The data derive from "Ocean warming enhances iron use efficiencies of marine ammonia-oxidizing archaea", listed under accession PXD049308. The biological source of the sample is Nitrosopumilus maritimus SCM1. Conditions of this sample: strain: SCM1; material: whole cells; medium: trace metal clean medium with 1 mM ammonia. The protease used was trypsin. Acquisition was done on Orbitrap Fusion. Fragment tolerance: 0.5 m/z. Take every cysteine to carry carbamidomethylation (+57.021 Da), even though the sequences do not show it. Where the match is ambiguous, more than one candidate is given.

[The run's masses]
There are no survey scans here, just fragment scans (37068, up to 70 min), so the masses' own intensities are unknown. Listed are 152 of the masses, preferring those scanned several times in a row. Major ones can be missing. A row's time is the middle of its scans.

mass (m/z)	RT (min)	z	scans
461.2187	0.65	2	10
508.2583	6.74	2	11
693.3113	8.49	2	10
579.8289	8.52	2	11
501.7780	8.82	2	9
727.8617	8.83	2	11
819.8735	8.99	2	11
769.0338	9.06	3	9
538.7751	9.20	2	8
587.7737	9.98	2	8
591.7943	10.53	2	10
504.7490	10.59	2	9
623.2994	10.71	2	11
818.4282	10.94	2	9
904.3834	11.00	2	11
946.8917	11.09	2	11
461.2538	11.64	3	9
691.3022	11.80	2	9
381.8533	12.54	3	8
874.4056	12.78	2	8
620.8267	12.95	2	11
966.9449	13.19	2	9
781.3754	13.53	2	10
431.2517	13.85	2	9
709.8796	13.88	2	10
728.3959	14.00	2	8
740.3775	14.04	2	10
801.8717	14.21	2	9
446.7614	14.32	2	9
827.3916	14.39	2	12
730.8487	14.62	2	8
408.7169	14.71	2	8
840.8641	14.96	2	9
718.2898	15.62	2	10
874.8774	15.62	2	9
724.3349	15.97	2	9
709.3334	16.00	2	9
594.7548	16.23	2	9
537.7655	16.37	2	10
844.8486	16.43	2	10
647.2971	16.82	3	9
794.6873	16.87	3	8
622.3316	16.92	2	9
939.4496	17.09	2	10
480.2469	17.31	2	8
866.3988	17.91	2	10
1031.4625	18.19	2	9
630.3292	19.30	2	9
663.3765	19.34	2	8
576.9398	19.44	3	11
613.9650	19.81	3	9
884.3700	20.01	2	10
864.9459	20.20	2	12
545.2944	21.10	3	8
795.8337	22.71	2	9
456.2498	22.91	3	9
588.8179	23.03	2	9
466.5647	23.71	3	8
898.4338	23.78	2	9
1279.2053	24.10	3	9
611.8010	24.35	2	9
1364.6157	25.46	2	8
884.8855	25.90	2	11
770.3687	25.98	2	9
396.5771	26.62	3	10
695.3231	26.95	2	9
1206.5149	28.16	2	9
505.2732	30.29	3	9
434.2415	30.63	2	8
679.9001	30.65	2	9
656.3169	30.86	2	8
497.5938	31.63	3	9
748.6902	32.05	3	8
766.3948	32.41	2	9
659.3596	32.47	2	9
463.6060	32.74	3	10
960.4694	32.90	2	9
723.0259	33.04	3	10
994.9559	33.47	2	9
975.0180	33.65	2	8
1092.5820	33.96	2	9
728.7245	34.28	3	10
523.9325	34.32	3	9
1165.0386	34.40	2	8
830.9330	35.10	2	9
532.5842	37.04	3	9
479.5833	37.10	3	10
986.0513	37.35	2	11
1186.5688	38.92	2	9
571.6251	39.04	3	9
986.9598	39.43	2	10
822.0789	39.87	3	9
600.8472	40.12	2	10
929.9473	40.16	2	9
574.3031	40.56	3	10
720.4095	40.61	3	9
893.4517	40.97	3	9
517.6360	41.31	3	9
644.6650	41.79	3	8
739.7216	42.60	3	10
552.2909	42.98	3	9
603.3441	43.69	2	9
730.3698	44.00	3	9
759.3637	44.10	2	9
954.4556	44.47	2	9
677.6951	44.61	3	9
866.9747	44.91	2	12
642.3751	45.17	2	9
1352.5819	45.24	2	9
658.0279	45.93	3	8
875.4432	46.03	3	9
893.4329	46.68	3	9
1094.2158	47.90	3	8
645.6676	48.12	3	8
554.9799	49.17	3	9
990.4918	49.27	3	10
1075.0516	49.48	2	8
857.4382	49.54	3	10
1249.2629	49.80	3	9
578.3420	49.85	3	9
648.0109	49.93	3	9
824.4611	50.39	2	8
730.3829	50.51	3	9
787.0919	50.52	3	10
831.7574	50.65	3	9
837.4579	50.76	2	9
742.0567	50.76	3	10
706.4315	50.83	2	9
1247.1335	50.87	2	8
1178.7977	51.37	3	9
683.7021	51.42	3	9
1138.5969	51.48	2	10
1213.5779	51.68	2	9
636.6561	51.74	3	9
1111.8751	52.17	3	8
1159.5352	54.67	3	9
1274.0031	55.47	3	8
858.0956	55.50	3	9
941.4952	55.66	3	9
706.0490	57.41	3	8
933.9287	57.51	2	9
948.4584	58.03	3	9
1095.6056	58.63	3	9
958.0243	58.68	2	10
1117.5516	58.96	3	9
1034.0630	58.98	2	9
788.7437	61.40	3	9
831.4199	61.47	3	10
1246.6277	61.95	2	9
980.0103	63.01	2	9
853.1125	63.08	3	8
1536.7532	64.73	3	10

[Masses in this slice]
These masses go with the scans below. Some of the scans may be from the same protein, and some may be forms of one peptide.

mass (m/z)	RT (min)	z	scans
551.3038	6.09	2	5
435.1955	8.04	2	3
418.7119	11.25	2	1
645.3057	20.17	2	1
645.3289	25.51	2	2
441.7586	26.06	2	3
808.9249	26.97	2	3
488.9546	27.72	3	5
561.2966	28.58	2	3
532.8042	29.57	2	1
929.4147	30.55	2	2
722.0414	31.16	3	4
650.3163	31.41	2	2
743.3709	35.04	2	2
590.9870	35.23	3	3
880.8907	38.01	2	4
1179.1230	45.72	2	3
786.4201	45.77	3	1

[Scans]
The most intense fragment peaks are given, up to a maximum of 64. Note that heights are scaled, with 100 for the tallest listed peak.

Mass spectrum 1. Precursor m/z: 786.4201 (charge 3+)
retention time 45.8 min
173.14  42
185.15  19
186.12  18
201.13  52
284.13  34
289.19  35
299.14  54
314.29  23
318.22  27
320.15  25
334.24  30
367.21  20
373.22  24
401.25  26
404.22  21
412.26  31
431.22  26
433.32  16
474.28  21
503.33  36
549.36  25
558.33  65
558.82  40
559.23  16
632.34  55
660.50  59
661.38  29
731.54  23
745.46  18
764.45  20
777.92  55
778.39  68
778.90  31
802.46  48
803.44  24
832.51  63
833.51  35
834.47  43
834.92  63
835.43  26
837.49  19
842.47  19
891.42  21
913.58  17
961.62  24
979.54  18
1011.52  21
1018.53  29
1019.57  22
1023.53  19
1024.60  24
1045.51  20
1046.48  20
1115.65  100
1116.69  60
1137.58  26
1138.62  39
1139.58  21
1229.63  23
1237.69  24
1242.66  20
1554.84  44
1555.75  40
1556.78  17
Fragment matches: 474.28 -> y4 | 660.50 -> y6 +SV | 731.54 -> y7 +A | 832.51 -> y8 +T | 961.62 -> y9 +E | 1018.53 -> y10 +G | 1115.65 -> y11 +P | 558.33 -> y11(2+) | 1229.63 -> y12 +N | 837.49 -> y16(2+) | 201.13 -> b2 +SI | 314.29 -> b3 +L | 401.25 -> b4 +S | 1242.66 -> b12 | 549.36 -> y11-H2O(2+) | 173.14 -> a2 | 373.22 -> a4 | 661.38 -> y6 iso1 | 833.51 -> y8 iso1 | 1019.57 -> y10 iso1 | 1116.69 -> y11 iso1
Top hit: SILSPADFPSLNPGETASVSVLR
Match confidence: confident
Alternatives: none close
From: Peptidase M50 (Nmar_0107, A9A146)

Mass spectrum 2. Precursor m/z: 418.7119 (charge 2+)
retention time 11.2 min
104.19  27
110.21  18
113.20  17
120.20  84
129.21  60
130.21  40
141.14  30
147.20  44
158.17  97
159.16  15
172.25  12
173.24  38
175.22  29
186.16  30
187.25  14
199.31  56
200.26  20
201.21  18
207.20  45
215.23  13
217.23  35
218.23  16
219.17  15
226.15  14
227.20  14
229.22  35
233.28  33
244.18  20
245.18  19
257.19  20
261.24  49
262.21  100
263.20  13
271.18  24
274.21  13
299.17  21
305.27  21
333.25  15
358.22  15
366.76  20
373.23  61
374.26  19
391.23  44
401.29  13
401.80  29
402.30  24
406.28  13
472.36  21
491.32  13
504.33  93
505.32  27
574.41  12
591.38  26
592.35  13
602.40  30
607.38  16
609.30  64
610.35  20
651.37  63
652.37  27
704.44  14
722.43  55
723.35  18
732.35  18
Fragment matches: 147.20 -> y1 +K | 262.21 -> y2 +D | 391.23 -> y3 +E | 504.33 -> y4 +L | 651.37 -> y5 +F | 722.43 -> y6 +A | 186.16 -> b2 +NA | 333.25 -> b3 +F | 129.21 -> y1-H2O | 704.44 -> y6-H2O | 158.17 -> a2 | 305.27 -> a3 | 120.20 -> immonium F | 505.32 -> y4 iso1 | 652.37 -> y5 iso1 | 723.35 -> y6 iso1
Top hit: NAFLEDK
Match confidence: confident
Alternatives: none close
From: Uncharacterized protein (Nmar_1044, A9A3K8)

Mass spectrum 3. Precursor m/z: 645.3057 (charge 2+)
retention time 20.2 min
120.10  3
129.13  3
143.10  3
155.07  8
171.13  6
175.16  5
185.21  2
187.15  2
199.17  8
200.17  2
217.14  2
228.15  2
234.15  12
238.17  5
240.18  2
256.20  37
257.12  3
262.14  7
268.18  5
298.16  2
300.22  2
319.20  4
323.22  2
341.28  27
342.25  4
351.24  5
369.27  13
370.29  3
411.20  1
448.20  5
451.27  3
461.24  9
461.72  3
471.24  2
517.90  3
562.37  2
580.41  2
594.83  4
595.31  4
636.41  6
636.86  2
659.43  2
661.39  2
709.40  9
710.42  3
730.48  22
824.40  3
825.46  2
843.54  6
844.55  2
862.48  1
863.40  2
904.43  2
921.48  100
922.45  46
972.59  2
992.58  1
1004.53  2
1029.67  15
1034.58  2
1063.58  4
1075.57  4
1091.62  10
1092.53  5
Fragment matches: 175.16 -> y1 +R | 451.27 -> y3 +FE | 580.41 -> y4 +E | 709.40 -> y5 +E | 824.40 -> y6 +D | 921.48 -> y7 +P | 461.24 -> y7(2+) | 1034.58 -> y8 +I | 517.90 -> y8(2+) | 1091.62 -> y9 +G | 594.83 -> y10(2+) +P | 199.17 -> b2 +TP | 256.20 -> b3 +G | 369.27 -> b4 +I | 710.42 -> b7 +PDE | 238.17 -> b3-H2O | 351.24 -> b4-H2O | 171.13 -> a2 | 228.15 -> a3 | 341.28 -> a4 | 636.41 -> parent-H2O(2+) | 120.10 -> immonium F | 370.29 -> b4 iso1 | 825.46 -> y6 iso1 | 922.45 -> y7 iso1 | 1092.53 -> y9 iso1
Top hit: TPGIPDEEFER
Match confidence: confident
Alternatives: none close
From: Probable cobalt-precorrin-6B C(15)-methyltransferase (decarboxylating) (cbiT, A9A548)

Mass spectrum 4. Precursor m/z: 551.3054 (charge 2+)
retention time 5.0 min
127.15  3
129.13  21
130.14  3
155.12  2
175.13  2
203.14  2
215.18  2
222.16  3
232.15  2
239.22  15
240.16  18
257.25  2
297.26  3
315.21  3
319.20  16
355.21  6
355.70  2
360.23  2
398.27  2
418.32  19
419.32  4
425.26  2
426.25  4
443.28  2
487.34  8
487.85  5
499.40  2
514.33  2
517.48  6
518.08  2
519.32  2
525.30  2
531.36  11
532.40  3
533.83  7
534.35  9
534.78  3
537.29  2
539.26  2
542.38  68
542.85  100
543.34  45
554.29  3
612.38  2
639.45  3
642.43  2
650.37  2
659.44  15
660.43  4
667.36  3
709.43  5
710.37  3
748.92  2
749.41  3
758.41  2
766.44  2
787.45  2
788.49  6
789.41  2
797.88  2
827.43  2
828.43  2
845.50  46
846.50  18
Fragment matches: 175.13 -> y1 +R | 232.15 -> y2 +G | 319.20 -> y3 +S | 418.32 -> y4 +V | 531.36 -> y5 +I | 659.44 -> y6 +Q | 788.49 -> y7 +E | 845.50 -> y8 +G | 487.34 -> y9(2+) +K | 239.22 -> b2-H2O | 240.16 -> b2-NH3 | 297.26 -> b3-NH3 | 425.26 -> b4-H2O | 426.25 -> b4-NH3 | 554.29 -> b5-NH3 | 667.36 -> b6-NH3 | 766.44 -> b7-NH3 | 542.38 -> parent-H2O(2+) | 419.32 -> y4 iso1 | 532.40 -> y5 iso1 | 660.43 -> y6 iso1 | 789.41 -> y7 iso1 | 846.50 -> y8 iso1
Top hit: QKGEQIVSGR
Match confidence: confident
Alternatives: none close
From: Uncharacterized protein (Nmar_1044, A9A3K8)

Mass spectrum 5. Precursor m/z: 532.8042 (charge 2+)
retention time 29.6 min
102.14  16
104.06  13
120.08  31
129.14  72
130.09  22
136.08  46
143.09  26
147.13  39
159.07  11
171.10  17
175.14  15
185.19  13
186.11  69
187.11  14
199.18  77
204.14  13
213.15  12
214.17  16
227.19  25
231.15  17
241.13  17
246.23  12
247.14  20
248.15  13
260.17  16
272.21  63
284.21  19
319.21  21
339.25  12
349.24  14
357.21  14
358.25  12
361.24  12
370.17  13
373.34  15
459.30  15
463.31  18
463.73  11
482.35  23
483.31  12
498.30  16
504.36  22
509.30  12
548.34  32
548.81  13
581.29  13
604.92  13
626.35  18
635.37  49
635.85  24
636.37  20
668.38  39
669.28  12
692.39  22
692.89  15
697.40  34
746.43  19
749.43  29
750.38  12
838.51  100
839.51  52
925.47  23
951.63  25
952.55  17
Fragment matches: 147.13 -> y1 +K | 204.14 -> y2 +G | 319.21 -> y3 +D | 482.35 -> y4 +Y | 581.29 -> y5 +V | 668.38 -> y6 +S | 838.51 -> y8 +GL | 951.63 -> y9 +L | 227.19 -> b2 +IL | 284.21 -> b3 +G | 746.43 -> b7 | 129.14 -> y1-H2O | 186.11 -> y2-H2O | 199.18 -> a2 | 136.08 -> immonium Y | 669.28 -> y6 iso1 | 839.51 -> y8 iso1 | 952.55 -> y9 iso1
Top hit: ILGLSVYDGK
Match confidence: confident
Alternatives: none close
From: NUDIX hydrolase (Nmar_1716, A9A2T5)

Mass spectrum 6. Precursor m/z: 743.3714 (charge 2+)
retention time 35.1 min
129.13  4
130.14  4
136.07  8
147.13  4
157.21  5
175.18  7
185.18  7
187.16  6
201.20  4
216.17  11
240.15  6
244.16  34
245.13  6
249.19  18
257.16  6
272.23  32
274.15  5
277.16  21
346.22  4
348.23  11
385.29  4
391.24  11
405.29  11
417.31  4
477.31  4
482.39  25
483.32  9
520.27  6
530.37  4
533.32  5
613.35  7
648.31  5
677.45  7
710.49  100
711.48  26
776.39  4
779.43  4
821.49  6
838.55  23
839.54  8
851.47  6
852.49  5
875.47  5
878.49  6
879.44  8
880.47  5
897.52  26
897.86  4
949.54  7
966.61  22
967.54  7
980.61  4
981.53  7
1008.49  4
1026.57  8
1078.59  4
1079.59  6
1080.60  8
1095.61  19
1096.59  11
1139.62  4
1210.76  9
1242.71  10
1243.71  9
Fragment matches: 175.18 -> y1 +R | 272.23 -> y2 +P | 385.29 -> y3 +I | 482.39 -> y4 +P | 613.35 -> y5 +M | 710.49 -> y6 +P | 838.55 -> y7 +Q | 966.61 -> y8 +Q | 1095.61 -> y9 +E | 1242.71 -> y10 +F | 244.16 -> b2 +GW | 391.24 -> b3 +F | 520.27 -> b4 +E | 648.31 -> b5 +Q | 776.39 -> b6 +Q | 157.21 -> y1-H2O | 821.49 -> y7-NH3 | 949.54 -> y8-NH3 | 1078.59 -> y9-NH3 | 216.17 -> a2 | 483.32 -> y4 iso1 | 711.48 -> y6 iso1 | 839.54 -> y7 iso1 | 967.54 -> y8 iso1 | 1096.59 -> y9 iso1 | 1243.71 -> y10 iso1
Top hit: GWFEQQPMPIPR
Match confidence: confident
Alternatives: none close
From: Kelch repeat protein (Nmar_1666, A9A1P7)

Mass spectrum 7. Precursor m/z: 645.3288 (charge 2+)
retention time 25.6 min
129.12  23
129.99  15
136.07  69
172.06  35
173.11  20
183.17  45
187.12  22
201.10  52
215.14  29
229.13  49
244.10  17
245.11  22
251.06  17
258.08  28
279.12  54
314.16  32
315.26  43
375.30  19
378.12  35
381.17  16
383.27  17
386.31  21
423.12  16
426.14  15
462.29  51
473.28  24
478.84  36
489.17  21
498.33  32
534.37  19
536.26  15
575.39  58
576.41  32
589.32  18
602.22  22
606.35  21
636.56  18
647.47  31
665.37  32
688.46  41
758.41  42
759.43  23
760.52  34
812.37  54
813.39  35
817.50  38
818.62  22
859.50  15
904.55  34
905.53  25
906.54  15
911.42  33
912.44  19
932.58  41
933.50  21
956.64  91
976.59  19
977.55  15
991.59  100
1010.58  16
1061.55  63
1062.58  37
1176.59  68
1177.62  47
Fragment matches: 375.30 -> y3 +VEK | 462.29 -> y4 +S | 575.39 -> y5 +L | 688.46 -> y6 +I | 817.50 -> y7 +E | 932.58 -> y8 +D | 1061.55 -> y9 +E | 1176.59 -> y10 +D | 229.13 -> b2 +LD | 473.28 -> b4 +ED | 602.22 -> b5 +E | 129.12 -> y1-H2O | 258.08 -> y2-H2O | 201.10 -> a2 | 636.56 -> parent-H2O(2+) | 818.62 -> y7 iso1 | 933.50 -> y8 iso1 | 1062.58 -> y9 iso1 | 1177.62 -> y10 iso1
Top hit: LDEDEILSVEK
Match confidence: confident
Alternatives: none close
From: NUDIX hydrolase (Nmar_1716, A9A2T5)

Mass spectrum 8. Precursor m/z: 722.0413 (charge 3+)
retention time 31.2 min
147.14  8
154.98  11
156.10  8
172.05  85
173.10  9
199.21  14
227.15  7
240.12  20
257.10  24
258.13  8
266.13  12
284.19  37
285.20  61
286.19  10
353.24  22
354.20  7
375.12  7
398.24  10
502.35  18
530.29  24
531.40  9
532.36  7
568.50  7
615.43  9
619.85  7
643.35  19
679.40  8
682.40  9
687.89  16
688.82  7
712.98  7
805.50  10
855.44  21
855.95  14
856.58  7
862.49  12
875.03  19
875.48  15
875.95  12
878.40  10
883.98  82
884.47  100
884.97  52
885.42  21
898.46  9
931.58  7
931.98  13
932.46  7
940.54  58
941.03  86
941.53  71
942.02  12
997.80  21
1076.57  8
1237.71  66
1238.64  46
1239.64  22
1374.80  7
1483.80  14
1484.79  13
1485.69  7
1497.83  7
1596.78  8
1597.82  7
Fragment matches: 147.14 -> y1 +K | 284.19 -> y2 +H | 682.40 -> y6 | 898.46 -> y8 +TD | 1237.71 -> y11 +PEL | 1374.80 -> y12 +H | 687.89 -> y12(2+) | 855.44 -> y15(2+) +TSF | 883.98 -> y16(2+) +G | 940.54 -> y17(2+) +I | 172.05 -> b2 +GN | 285.20 -> b3 +I | 398.24 -> b4 +I | 643.35 -> b7 +GTS | 266.13 -> y2-H2O | 875.03 -> y16-H2O(2+) | 931.58 -> y17-H2O(2+) | 154.98 -> b2-NH3 | 568.50 -> b11-H2O(2+) | 257.10 -> a3 | 615.43 -> a7 | 1238.64 -> y11 iso1
Top hit: GNIIGTSFHPELTDDLAVHK
Match confidence: confident
Alternatives: none close
From: Pyridoxal 5'-phosphate synthase subunit PdxT (pdxT, A9A4S0)

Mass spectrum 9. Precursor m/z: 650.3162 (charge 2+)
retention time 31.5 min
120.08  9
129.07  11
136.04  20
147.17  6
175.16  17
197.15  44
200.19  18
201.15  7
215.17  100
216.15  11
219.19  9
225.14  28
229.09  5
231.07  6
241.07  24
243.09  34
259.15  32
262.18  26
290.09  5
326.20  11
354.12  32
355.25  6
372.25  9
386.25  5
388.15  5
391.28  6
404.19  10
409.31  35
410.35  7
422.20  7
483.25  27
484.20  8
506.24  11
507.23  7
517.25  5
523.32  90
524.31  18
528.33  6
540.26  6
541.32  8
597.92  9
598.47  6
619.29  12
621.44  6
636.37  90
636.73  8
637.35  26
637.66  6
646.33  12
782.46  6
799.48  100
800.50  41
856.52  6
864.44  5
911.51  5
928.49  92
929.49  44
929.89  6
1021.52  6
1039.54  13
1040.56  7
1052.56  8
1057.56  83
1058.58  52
Fragment matches: 175.16 -> y1 +R | 262.18 -> y2 +S | 409.31 -> y3 +F | 523.32 -> y4 +N | 636.37 -> y5 +L | 799.48 -> y6 +Y | 928.49 -> y7 +E | 1057.56 -> y8 +E | 243.09 -> b2 +EL | 372.25 -> b3 +E | 506.24 -> y4-NH3 | 619.29 -> y5-NH3 | 782.46 -> y6-NH3 | 911.51 -> y7-NH3 | 1039.54 -> y8-H2O | 225.14 -> b2-H2O | 354.12 -> b3-H2O | 483.25 -> b4-H2O | 646.33 -> b5-H2O | 1021.52 -> b8-NH3 | 215.17 -> a2 | 120.08 -> immonium F | 136.04 -> immonium Y | 355.25 -> b3-H2O iso1 | 410.35 -> y3 iso1 | 524.31 -> y4 iso1 | 800.50 -> y6 iso1 | 929.49 -> y7 iso1 | 1058.58 -> y8 iso1
Top hit: ELEEYLNFSR
Match confidence: confident
Alternatives: none close
From: Uncharacterized protein (Nmar_1044, A9A3K8)

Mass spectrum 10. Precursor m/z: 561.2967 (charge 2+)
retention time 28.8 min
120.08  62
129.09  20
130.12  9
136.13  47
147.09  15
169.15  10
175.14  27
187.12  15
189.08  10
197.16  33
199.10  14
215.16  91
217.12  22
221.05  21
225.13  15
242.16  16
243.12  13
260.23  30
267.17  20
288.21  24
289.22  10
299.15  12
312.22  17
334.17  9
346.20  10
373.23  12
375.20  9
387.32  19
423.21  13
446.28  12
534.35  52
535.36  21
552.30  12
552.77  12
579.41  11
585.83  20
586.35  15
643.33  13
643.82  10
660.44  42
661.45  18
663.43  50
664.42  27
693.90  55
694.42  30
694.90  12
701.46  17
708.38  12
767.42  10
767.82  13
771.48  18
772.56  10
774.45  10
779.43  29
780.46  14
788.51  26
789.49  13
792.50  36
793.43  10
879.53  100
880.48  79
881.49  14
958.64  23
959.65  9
Fragment matches: 147.09 -> y1 +K | 579.41 -> y5 | 708.38 -> y6 +E | 779.43 -> y7 +A | 880.48 -> y8 +T | 129.09 -> b2 +GA | 242.16 -> b3 +L | 187.12 -> y2-NH3 | 552.30 -> parent-H2O(2+) | 120.08 -> immonium F | 780.46 -> y7 iso1 | 881.49 -> y8 iso1
Top hit: GALTAEFLDGK
Match confidence: probable
Alternatives: ELSEEFVLR [unlikely]
More than one peptide fits the precursor and some of the fragments.
From: Kelch repeat protein (Nmar_1666, A9A1P7)

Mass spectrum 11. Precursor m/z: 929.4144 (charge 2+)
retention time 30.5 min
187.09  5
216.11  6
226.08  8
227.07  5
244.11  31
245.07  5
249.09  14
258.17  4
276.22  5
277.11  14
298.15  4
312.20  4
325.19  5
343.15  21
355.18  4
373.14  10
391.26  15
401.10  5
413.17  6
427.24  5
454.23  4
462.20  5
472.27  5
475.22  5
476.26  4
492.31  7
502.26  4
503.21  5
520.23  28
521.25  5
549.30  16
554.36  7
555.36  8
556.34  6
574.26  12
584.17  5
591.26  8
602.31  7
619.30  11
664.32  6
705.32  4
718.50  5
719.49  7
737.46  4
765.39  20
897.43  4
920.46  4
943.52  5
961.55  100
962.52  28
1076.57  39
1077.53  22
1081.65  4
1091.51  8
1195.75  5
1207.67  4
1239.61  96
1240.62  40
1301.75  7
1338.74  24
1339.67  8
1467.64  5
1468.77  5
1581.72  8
Fragment matches: 276.22 -> y2 +EK | 462.20 -> y3 +W | 549.30 -> y4 +S | 664.32 -> y5 +D | 961.55 -> y8 +PVT | 1076.57 -> y9 +D | 1239.61 -> y10 +Y | 1338.74 -> y11 +V | 1467.64 -> y12 +E | 1581.72 -> y13 +N | 277.11 -> b2 +FE | 391.26 -> b3 +N | 520.23 -> b4 +E | 619.30 -> b5 +V | 897.43 -> b7 +YD | 258.17 -> y2-H2O | 943.52 -> y8-H2O | 472.27 -> y8-H2O(2+) | 373.14 -> b3-H2O | 502.26 -> b4-H2O | 503.21 -> b4-NH3 | 602.31 -> b5-NH3 | 249.09 -> a2 | 492.31 -> a4 | 591.26 -> a5 | 765.39 -> y6 or b6-NH3 | 920.46 -> parent-H2O(2+) | 521.25 -> b4 iso1 | 962.52 -> y8 iso1 | 1077.53 -> y9 iso1 | 1240.62 -> y10 iso1 | 1339.67 -> y11 iso1 | 1468.77 -> y12 iso1
Top hit: FENEVYDPVTDSWEK
Match confidence: confident
Alternatives: none close
From: Kelch repeat protein (Nmar_1666, A9A1P7)

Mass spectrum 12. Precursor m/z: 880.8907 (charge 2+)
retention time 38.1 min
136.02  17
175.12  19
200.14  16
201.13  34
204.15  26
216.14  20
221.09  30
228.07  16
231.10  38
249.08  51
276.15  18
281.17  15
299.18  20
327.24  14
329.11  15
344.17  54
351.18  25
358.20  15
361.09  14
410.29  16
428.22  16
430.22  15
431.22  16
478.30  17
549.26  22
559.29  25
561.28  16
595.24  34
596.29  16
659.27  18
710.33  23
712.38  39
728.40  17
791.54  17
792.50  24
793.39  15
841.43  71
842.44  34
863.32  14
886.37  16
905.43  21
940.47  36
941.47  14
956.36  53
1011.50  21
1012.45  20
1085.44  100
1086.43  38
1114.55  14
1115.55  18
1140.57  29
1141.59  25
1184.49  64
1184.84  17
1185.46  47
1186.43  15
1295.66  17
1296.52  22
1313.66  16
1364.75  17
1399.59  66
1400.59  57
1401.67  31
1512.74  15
Fragment matches: 204.15 -> y2 +GK | 351.18 -> y3 +F | 595.24 -> y5 +DE | 710.33 -> y6 +D | 841.43 -> y7 +M | 956.36 -> y8 +D | 1085.44 -> y9 +E | 1184.49 -> y10 +V | 1399.59 -> y12 +SQ | 1512.74 -> y13 +I | 249.08 -> b2 +FT | 231.10 -> b2-H2O | 344.17 -> b3-H2O | 431.22 -> b4-H2O | 559.29 -> b5-H2O | 659.27 -> b6-NH3 | 221.09 -> a2 | 549.26 -> a5 | 596.29 -> y5 iso1 | 842.44 -> y7 iso1 | 1086.43 -> y9 iso1 | 1400.59 -> y12 iso1
Top hit: FTISQVEDMDDEFGK
Match confidence: confident
Alternatives: none close
From: Uncharacterized protein (Nmar_1044, A9A3K8)

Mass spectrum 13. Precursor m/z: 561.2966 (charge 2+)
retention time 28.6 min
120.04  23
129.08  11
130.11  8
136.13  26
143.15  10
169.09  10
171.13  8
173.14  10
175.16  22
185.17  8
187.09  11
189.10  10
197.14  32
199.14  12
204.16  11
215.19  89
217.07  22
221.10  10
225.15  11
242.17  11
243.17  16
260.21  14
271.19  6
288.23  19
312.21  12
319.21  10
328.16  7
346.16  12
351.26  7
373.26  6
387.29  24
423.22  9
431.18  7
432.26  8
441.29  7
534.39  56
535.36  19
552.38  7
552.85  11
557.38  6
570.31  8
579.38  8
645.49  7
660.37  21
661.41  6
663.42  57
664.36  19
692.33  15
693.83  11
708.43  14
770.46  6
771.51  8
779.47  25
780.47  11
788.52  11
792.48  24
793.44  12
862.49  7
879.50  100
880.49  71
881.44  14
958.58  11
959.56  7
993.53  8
The same precursor as scan 10 and at about the same time. Recurring here: that scan's b2, b3, y5, y6, y7 and y8.
Fragment matches: 204.16 -> y2 +GK | 319.21 -> y3 +D | 432.26 -> y4 +L | 579.38 -> y5 +F | 708.43 -> y6 +E | 779.47 -> y7 +A | 880.49 -> y8 +T | 993.53 -> y9 +L | 129.08 -> b2 +GA | 242.17 -> b3 +L | 187.09 -> y2-NH3 | 862.49 -> y8-H2O | 552.38 -> parent-H2O(2+) | 120.04 -> immonium F | 780.47 -> y7 iso1 | 881.44 -> y8 iso1
Top hit: GALTAEFLDGK
Match confidence: confident
Alternatives: none close
From: Kelch repeat protein (Nmar_1666, A9A1P7)

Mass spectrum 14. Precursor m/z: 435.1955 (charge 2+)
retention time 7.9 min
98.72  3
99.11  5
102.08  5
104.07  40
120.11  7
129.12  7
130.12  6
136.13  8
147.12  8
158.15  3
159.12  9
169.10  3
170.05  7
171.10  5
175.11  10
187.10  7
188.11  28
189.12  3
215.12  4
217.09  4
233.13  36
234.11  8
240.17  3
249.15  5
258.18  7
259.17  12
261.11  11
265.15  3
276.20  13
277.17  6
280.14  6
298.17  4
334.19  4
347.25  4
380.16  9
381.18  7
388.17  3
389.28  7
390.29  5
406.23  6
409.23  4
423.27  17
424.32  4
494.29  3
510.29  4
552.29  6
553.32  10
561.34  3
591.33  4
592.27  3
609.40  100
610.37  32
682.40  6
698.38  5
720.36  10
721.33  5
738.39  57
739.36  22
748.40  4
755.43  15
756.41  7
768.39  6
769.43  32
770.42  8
Fragment matches: 175.11 -> y1 +R | 276.20 -> y2 +T | 423.27 -> y3 +F | 552.29 -> y4 +E | 609.40 -> y5 +G | 738.39 -> y6 +E | 261.11 -> b2 +ME | 158.15 -> y1-NH3 | 258.18 -> y2-H2O | 259.17 -> y2-NH3 | 406.23 -> y3-NH3 | 591.33 -> y5-H2O | 720.36 -> y6-H2O | 233.13 -> a2 | 120.11 -> immonium F | 424.32 -> y3 iso1 | 610.37 -> y5 iso1 | 739.36 -> y6 iso1
Top hit: MEGEFTR
Match confidence: confident
Alternatives: none close
From: Uncharacterized protein (Nmar_1044, A9A3K8)

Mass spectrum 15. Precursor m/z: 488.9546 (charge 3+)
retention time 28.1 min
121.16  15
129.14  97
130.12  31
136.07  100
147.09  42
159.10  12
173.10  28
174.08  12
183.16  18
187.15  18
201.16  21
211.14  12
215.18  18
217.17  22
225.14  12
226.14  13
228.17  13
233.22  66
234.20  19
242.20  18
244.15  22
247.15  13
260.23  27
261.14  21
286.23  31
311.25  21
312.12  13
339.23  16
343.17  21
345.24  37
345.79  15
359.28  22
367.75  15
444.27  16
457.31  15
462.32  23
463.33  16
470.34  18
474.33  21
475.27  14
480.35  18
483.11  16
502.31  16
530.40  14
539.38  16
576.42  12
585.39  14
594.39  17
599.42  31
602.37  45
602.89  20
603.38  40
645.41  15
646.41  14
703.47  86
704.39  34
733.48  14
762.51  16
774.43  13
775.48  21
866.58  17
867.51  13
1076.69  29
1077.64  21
Fragment matches: 147.09 -> y1 +K | 260.23 -> y2 +L | 359.28 -> y3 +V | 602.37 -> y5 +DQ | 703.47 -> y6 +T | 866.58 -> y7 +Y | 1076.69 -> y9 +PL | 602.89 -> y10(2+) +K | 599.42 -> b5 | 762.51 -> b6 +Y | 129.14 -> y1-H2O | 242.20 -> y2-H2O | 470.34 -> y4-NH3 | 585.39 -> y5-NH3 | 233.22 -> a2 | 483.11 -> parent-H2O(3+) | 136.07 -> immonium Y | 704.39 -> y6 iso1 | 1077.64 -> y9 iso1
Top hit: FLKPLYTDQVLK
Match confidence: confident
Alternatives: none close
From: Uncharacterized protein (Nmar_1044, A9A3K8)

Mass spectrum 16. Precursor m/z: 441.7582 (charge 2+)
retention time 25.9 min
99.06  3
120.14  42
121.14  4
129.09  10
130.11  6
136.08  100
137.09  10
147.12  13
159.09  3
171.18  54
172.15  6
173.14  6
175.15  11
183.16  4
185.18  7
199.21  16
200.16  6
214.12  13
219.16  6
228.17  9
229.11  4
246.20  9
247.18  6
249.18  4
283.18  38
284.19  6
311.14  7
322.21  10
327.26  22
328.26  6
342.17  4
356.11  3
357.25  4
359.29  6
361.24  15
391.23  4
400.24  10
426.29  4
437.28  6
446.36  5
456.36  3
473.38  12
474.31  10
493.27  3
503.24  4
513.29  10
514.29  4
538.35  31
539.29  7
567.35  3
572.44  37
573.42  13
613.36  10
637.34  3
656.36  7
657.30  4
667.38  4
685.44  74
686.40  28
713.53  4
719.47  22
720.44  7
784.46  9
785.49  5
Fragment matches: 147.12 -> y1 +K | 246.20 -> y2 +V | 359.29 -> y3 +L | 473.38 -> y4 +N | 572.44 -> y5 +V | 719.47 -> y6 +F | 311.14 -> b2 +YF | 637.34 -> b5 +VNL | 129.09 -> y1-H2O | 228.17 -> y2-H2O | 456.36 -> y4-NH3 | 283.18 -> a2 | 120.14 -> immonium F | 573.42 -> y5 iso1 | 720.44 -> y6 iso1
Top hit: YFVNLVK
Match confidence: confident
Alternatives: none close
From: Pyridoxal 5'-phosphate synthase subunit PdxT (pdxT, A9A4S0)

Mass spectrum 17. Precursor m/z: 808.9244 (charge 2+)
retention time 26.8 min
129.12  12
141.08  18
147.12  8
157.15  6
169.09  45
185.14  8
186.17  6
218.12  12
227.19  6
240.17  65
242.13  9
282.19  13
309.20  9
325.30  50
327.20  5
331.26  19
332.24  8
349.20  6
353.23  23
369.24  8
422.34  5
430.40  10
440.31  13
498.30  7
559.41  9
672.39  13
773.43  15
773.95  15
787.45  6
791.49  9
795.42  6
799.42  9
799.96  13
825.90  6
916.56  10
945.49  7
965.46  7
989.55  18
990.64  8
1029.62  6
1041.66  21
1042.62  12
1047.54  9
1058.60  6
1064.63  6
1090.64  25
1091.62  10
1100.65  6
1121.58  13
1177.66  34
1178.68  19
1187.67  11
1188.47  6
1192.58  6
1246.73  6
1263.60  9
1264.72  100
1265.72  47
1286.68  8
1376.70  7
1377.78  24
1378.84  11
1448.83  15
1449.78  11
Fragment matches: 147.12 -> y1 +K | 218.12 -> y2 +A | 331.26 -> y3 +L | 430.40 -> y4 +V | 559.41 -> y5 +E | 672.39 -> y6 +I | 787.45 -> y7 +D | 989.55 -> y9 +SD | 1090.64 -> y10 +T | 1177.66 -> y11 +S | 1264.72 -> y12 +S | 1377.78 -> y13 +I | 1448.83 -> y14 +A | 773.43 -> y15(2+) +P | 169.09 -> b2 +AP | 240.17 -> b3 +A | 353.23 -> b4 +I | 440.31 -> b5 +S | 945.49 -> b10 | 1058.60 -> b11 +I | 1187.67 -> b12 +E | 1286.68 -> b13 +V | 129.12 -> y1-H2O | 1246.73 -> y12-H2O | 422.34 -> b5-H2O | 141.08 -> a2 | 325.30 -> a4 | 799.96 -> parent-H2O(2+) | 990.64 -> y9 iso1 | 1091.62 -> y10 iso1 | 1178.68 -> y11 iso1 | 1188.47 -> b12 iso1 | 1265.72 -> y12 iso1 | 1378.84 -> y13 iso1 | 1449.78 -> y14 iso1
Top hit: APAISSTSDDIEVLAK
Match confidence: confident
Alternatives: none close
From: Pyridoxal 5'-phosphate synthase subunit PdxT (pdxT, A9A4S0)

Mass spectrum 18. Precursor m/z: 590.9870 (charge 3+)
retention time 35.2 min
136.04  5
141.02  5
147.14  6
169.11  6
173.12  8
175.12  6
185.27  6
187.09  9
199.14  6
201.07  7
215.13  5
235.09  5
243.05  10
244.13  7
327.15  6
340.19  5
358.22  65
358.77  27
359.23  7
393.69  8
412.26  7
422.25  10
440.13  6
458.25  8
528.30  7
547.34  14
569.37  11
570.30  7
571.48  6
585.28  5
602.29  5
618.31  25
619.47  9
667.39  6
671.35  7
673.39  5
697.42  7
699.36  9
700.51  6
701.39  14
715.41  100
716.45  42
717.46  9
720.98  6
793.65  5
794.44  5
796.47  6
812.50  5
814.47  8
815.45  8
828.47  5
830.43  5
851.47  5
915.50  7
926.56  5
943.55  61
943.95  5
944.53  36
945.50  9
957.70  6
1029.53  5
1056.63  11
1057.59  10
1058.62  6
Fragment matches: 147.14 -> y1 +K | 547.34 -> y5 | 618.31 -> y6 +A | 715.41 -> y7 +P | 358.22 -> y7(2+) | 828.47 -> y8 +I | 957.70 -> y9 +E | 812.50 -> y15(2+) | 602.29 -> b5 | 701.39 -> b6 +V | 814.47 -> b7 +L | 943.55 -> b8 +E | 1056.63 -> b9 +I | 697.42 -> y7-H2O | 422.25 -> b4-NH3 | 796.47 -> b7-H2O | 673.39 -> a6 | 136.04 -> immonium Y | 619.47 -> y6 iso1 | 716.45 -> y7 iso1
Top hit: FPHGYVLEIPAGTLEK
Match confidence: confident
Alternatives: none close
From: NUDIX hydrolase (Nmar_1716, A9A2T5)

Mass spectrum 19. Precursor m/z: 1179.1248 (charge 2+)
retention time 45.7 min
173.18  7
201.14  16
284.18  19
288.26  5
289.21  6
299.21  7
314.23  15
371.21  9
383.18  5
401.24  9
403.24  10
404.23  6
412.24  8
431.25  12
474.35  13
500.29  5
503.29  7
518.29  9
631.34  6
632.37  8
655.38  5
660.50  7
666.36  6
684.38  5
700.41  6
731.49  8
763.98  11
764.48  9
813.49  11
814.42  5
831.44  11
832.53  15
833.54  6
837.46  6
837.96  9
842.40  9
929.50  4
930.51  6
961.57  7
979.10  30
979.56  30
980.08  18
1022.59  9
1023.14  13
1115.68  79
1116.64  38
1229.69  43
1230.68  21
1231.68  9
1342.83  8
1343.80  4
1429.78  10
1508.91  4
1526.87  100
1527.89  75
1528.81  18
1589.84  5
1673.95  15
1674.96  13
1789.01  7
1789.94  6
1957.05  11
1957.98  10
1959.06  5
The same neutral mass as scan 1, at another charge and at about the same time. Recurring here: scan 1's y4, y6, y7, y8, y9, y11, y12 and y16(2+).
Fragment matches: 288.26 -> y2 +LR | 474.35 -> y4 +SV | 660.50 -> y6 +SV | 731.49 -> y7 +A | 832.53 -> y8 +T | 961.57 -> y9 +E | 1115.68 -> y11 +PG | 1229.69 -> y12 +N | 1342.83 -> y13 +L | 1429.78 -> y14 +S | 1526.87 -> y15 +P | 763.98 -> y15(2+) | 1673.95 -> y16 +F | 837.46 -> y16(2+) | 1789.01 -> y17 +D | 930.51 -> y18(2+) +A | 1957.05 -> y19 +P | 979.10 -> y19(2+) | 1022.59 -> y20(2+) +S | 201.14 -> b2 +SI | 314.23 -> b3 +L | 401.24 -> b4 +S | 684.38 -> b7 +PAD | 831.44 -> b8 +F | 383.18 -> b4-H2O | 666.36 -> b7-H2O | 813.49 -> b8-H2O | 173.18 -> a2 | 833.54 -> y8 iso1 | 1116.64 -> y11 iso1 | 1230.68 -> y12 iso1 | 1343.80 -> y13 iso1 | 1527.89 -> y15 iso1 | 1674.96 -> y16 iso1 | 1789.94 -> y17 iso1 | 1957.98 -> y19 iso1
Top hit: SILSPADFPSLNPGETASVSVLR
Match confidence: confident
Alternatives: none close
From: Peptidase M50 (Nmar_0107, A9A146)

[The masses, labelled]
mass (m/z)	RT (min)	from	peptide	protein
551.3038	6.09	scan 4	QKGEQIVSGR	Uncharacterized protein (A9A3K8)
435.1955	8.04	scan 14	MEGEFTR	Uncharacterized protein (A9A3K8)
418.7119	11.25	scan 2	NAFLEDK	Uncharacterized protein (A9A3K8)
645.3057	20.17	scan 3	TPGIPDEEFER	cbiT
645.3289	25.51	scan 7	LDEDEILSVEK	NUDIX hydrolase (A9A2T5)
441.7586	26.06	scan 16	YFVNLVK	pdxT
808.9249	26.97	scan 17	APAISSTSDDIEVLAK	pdxT
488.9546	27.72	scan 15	FLKPLYTDQVLK	Uncharacterized protein (A9A3K8)
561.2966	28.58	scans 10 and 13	GALTAEFLDGK	Kelch repeat protein (A9A1P7)
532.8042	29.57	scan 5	ILGLSVYDGK	NUDIX hydrolase (A9A2T5)
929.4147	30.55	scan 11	FENEVYDPVTDSWEK	Kelch repeat protein (A9A1P7)
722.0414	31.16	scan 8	GNIIGTSFHPELTDDLAVHK	pdxT
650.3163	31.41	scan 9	ELEEYLNFSR	Uncharacterized protein (A9A3K8)
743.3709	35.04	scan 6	GWFEQQPMPIPR	Kelch repeat protein (A9A1P7)
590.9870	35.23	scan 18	FPHGYVLEIPAGTLEK	NUDIX hydrolase (A9A2T5)
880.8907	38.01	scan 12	FTISQVEDMDDEFGK	Uncharacterized protein (A9A3K8)
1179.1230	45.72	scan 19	SILSPADFPSLNPGETASVSVLR	Peptidase M50 (A9A146)
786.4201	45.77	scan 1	SILSPADFPSLNPGETASVSVLR	Peptidase M50 (A9A146)

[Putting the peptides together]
- Scans 2, 4, 9, 12, 14 and 15: 6 peptides of Uncharacterized protein (Nmar_1044, A9A3K8). These scans cover residues 23-32, 35-51, 57-63, 90-101 and 104-118 of its 149 residues.
- Scans 5, 7 and 18: 3 peptides of NUDIX hydrolase (Nmar_1716, A9A2T5). These scans cover residues 11-20, 56-71 and 127-137 of its 171 residues.
- Scans 6, 10, 11 and 13: 3 peptides of Kelch repeat protein (Nmar_1666, A9A1P7). These scans cover residues 134-144, 157-171 and 261-272 of its 344 residues.
- Scans 8, 16 and 17: 3 peptides of Pyridoxal 5'-phosphate synthase subunit PdxT (pdxT, A9A4S0). These scans cover residues 149-164 and 175-201 of its 205 residues.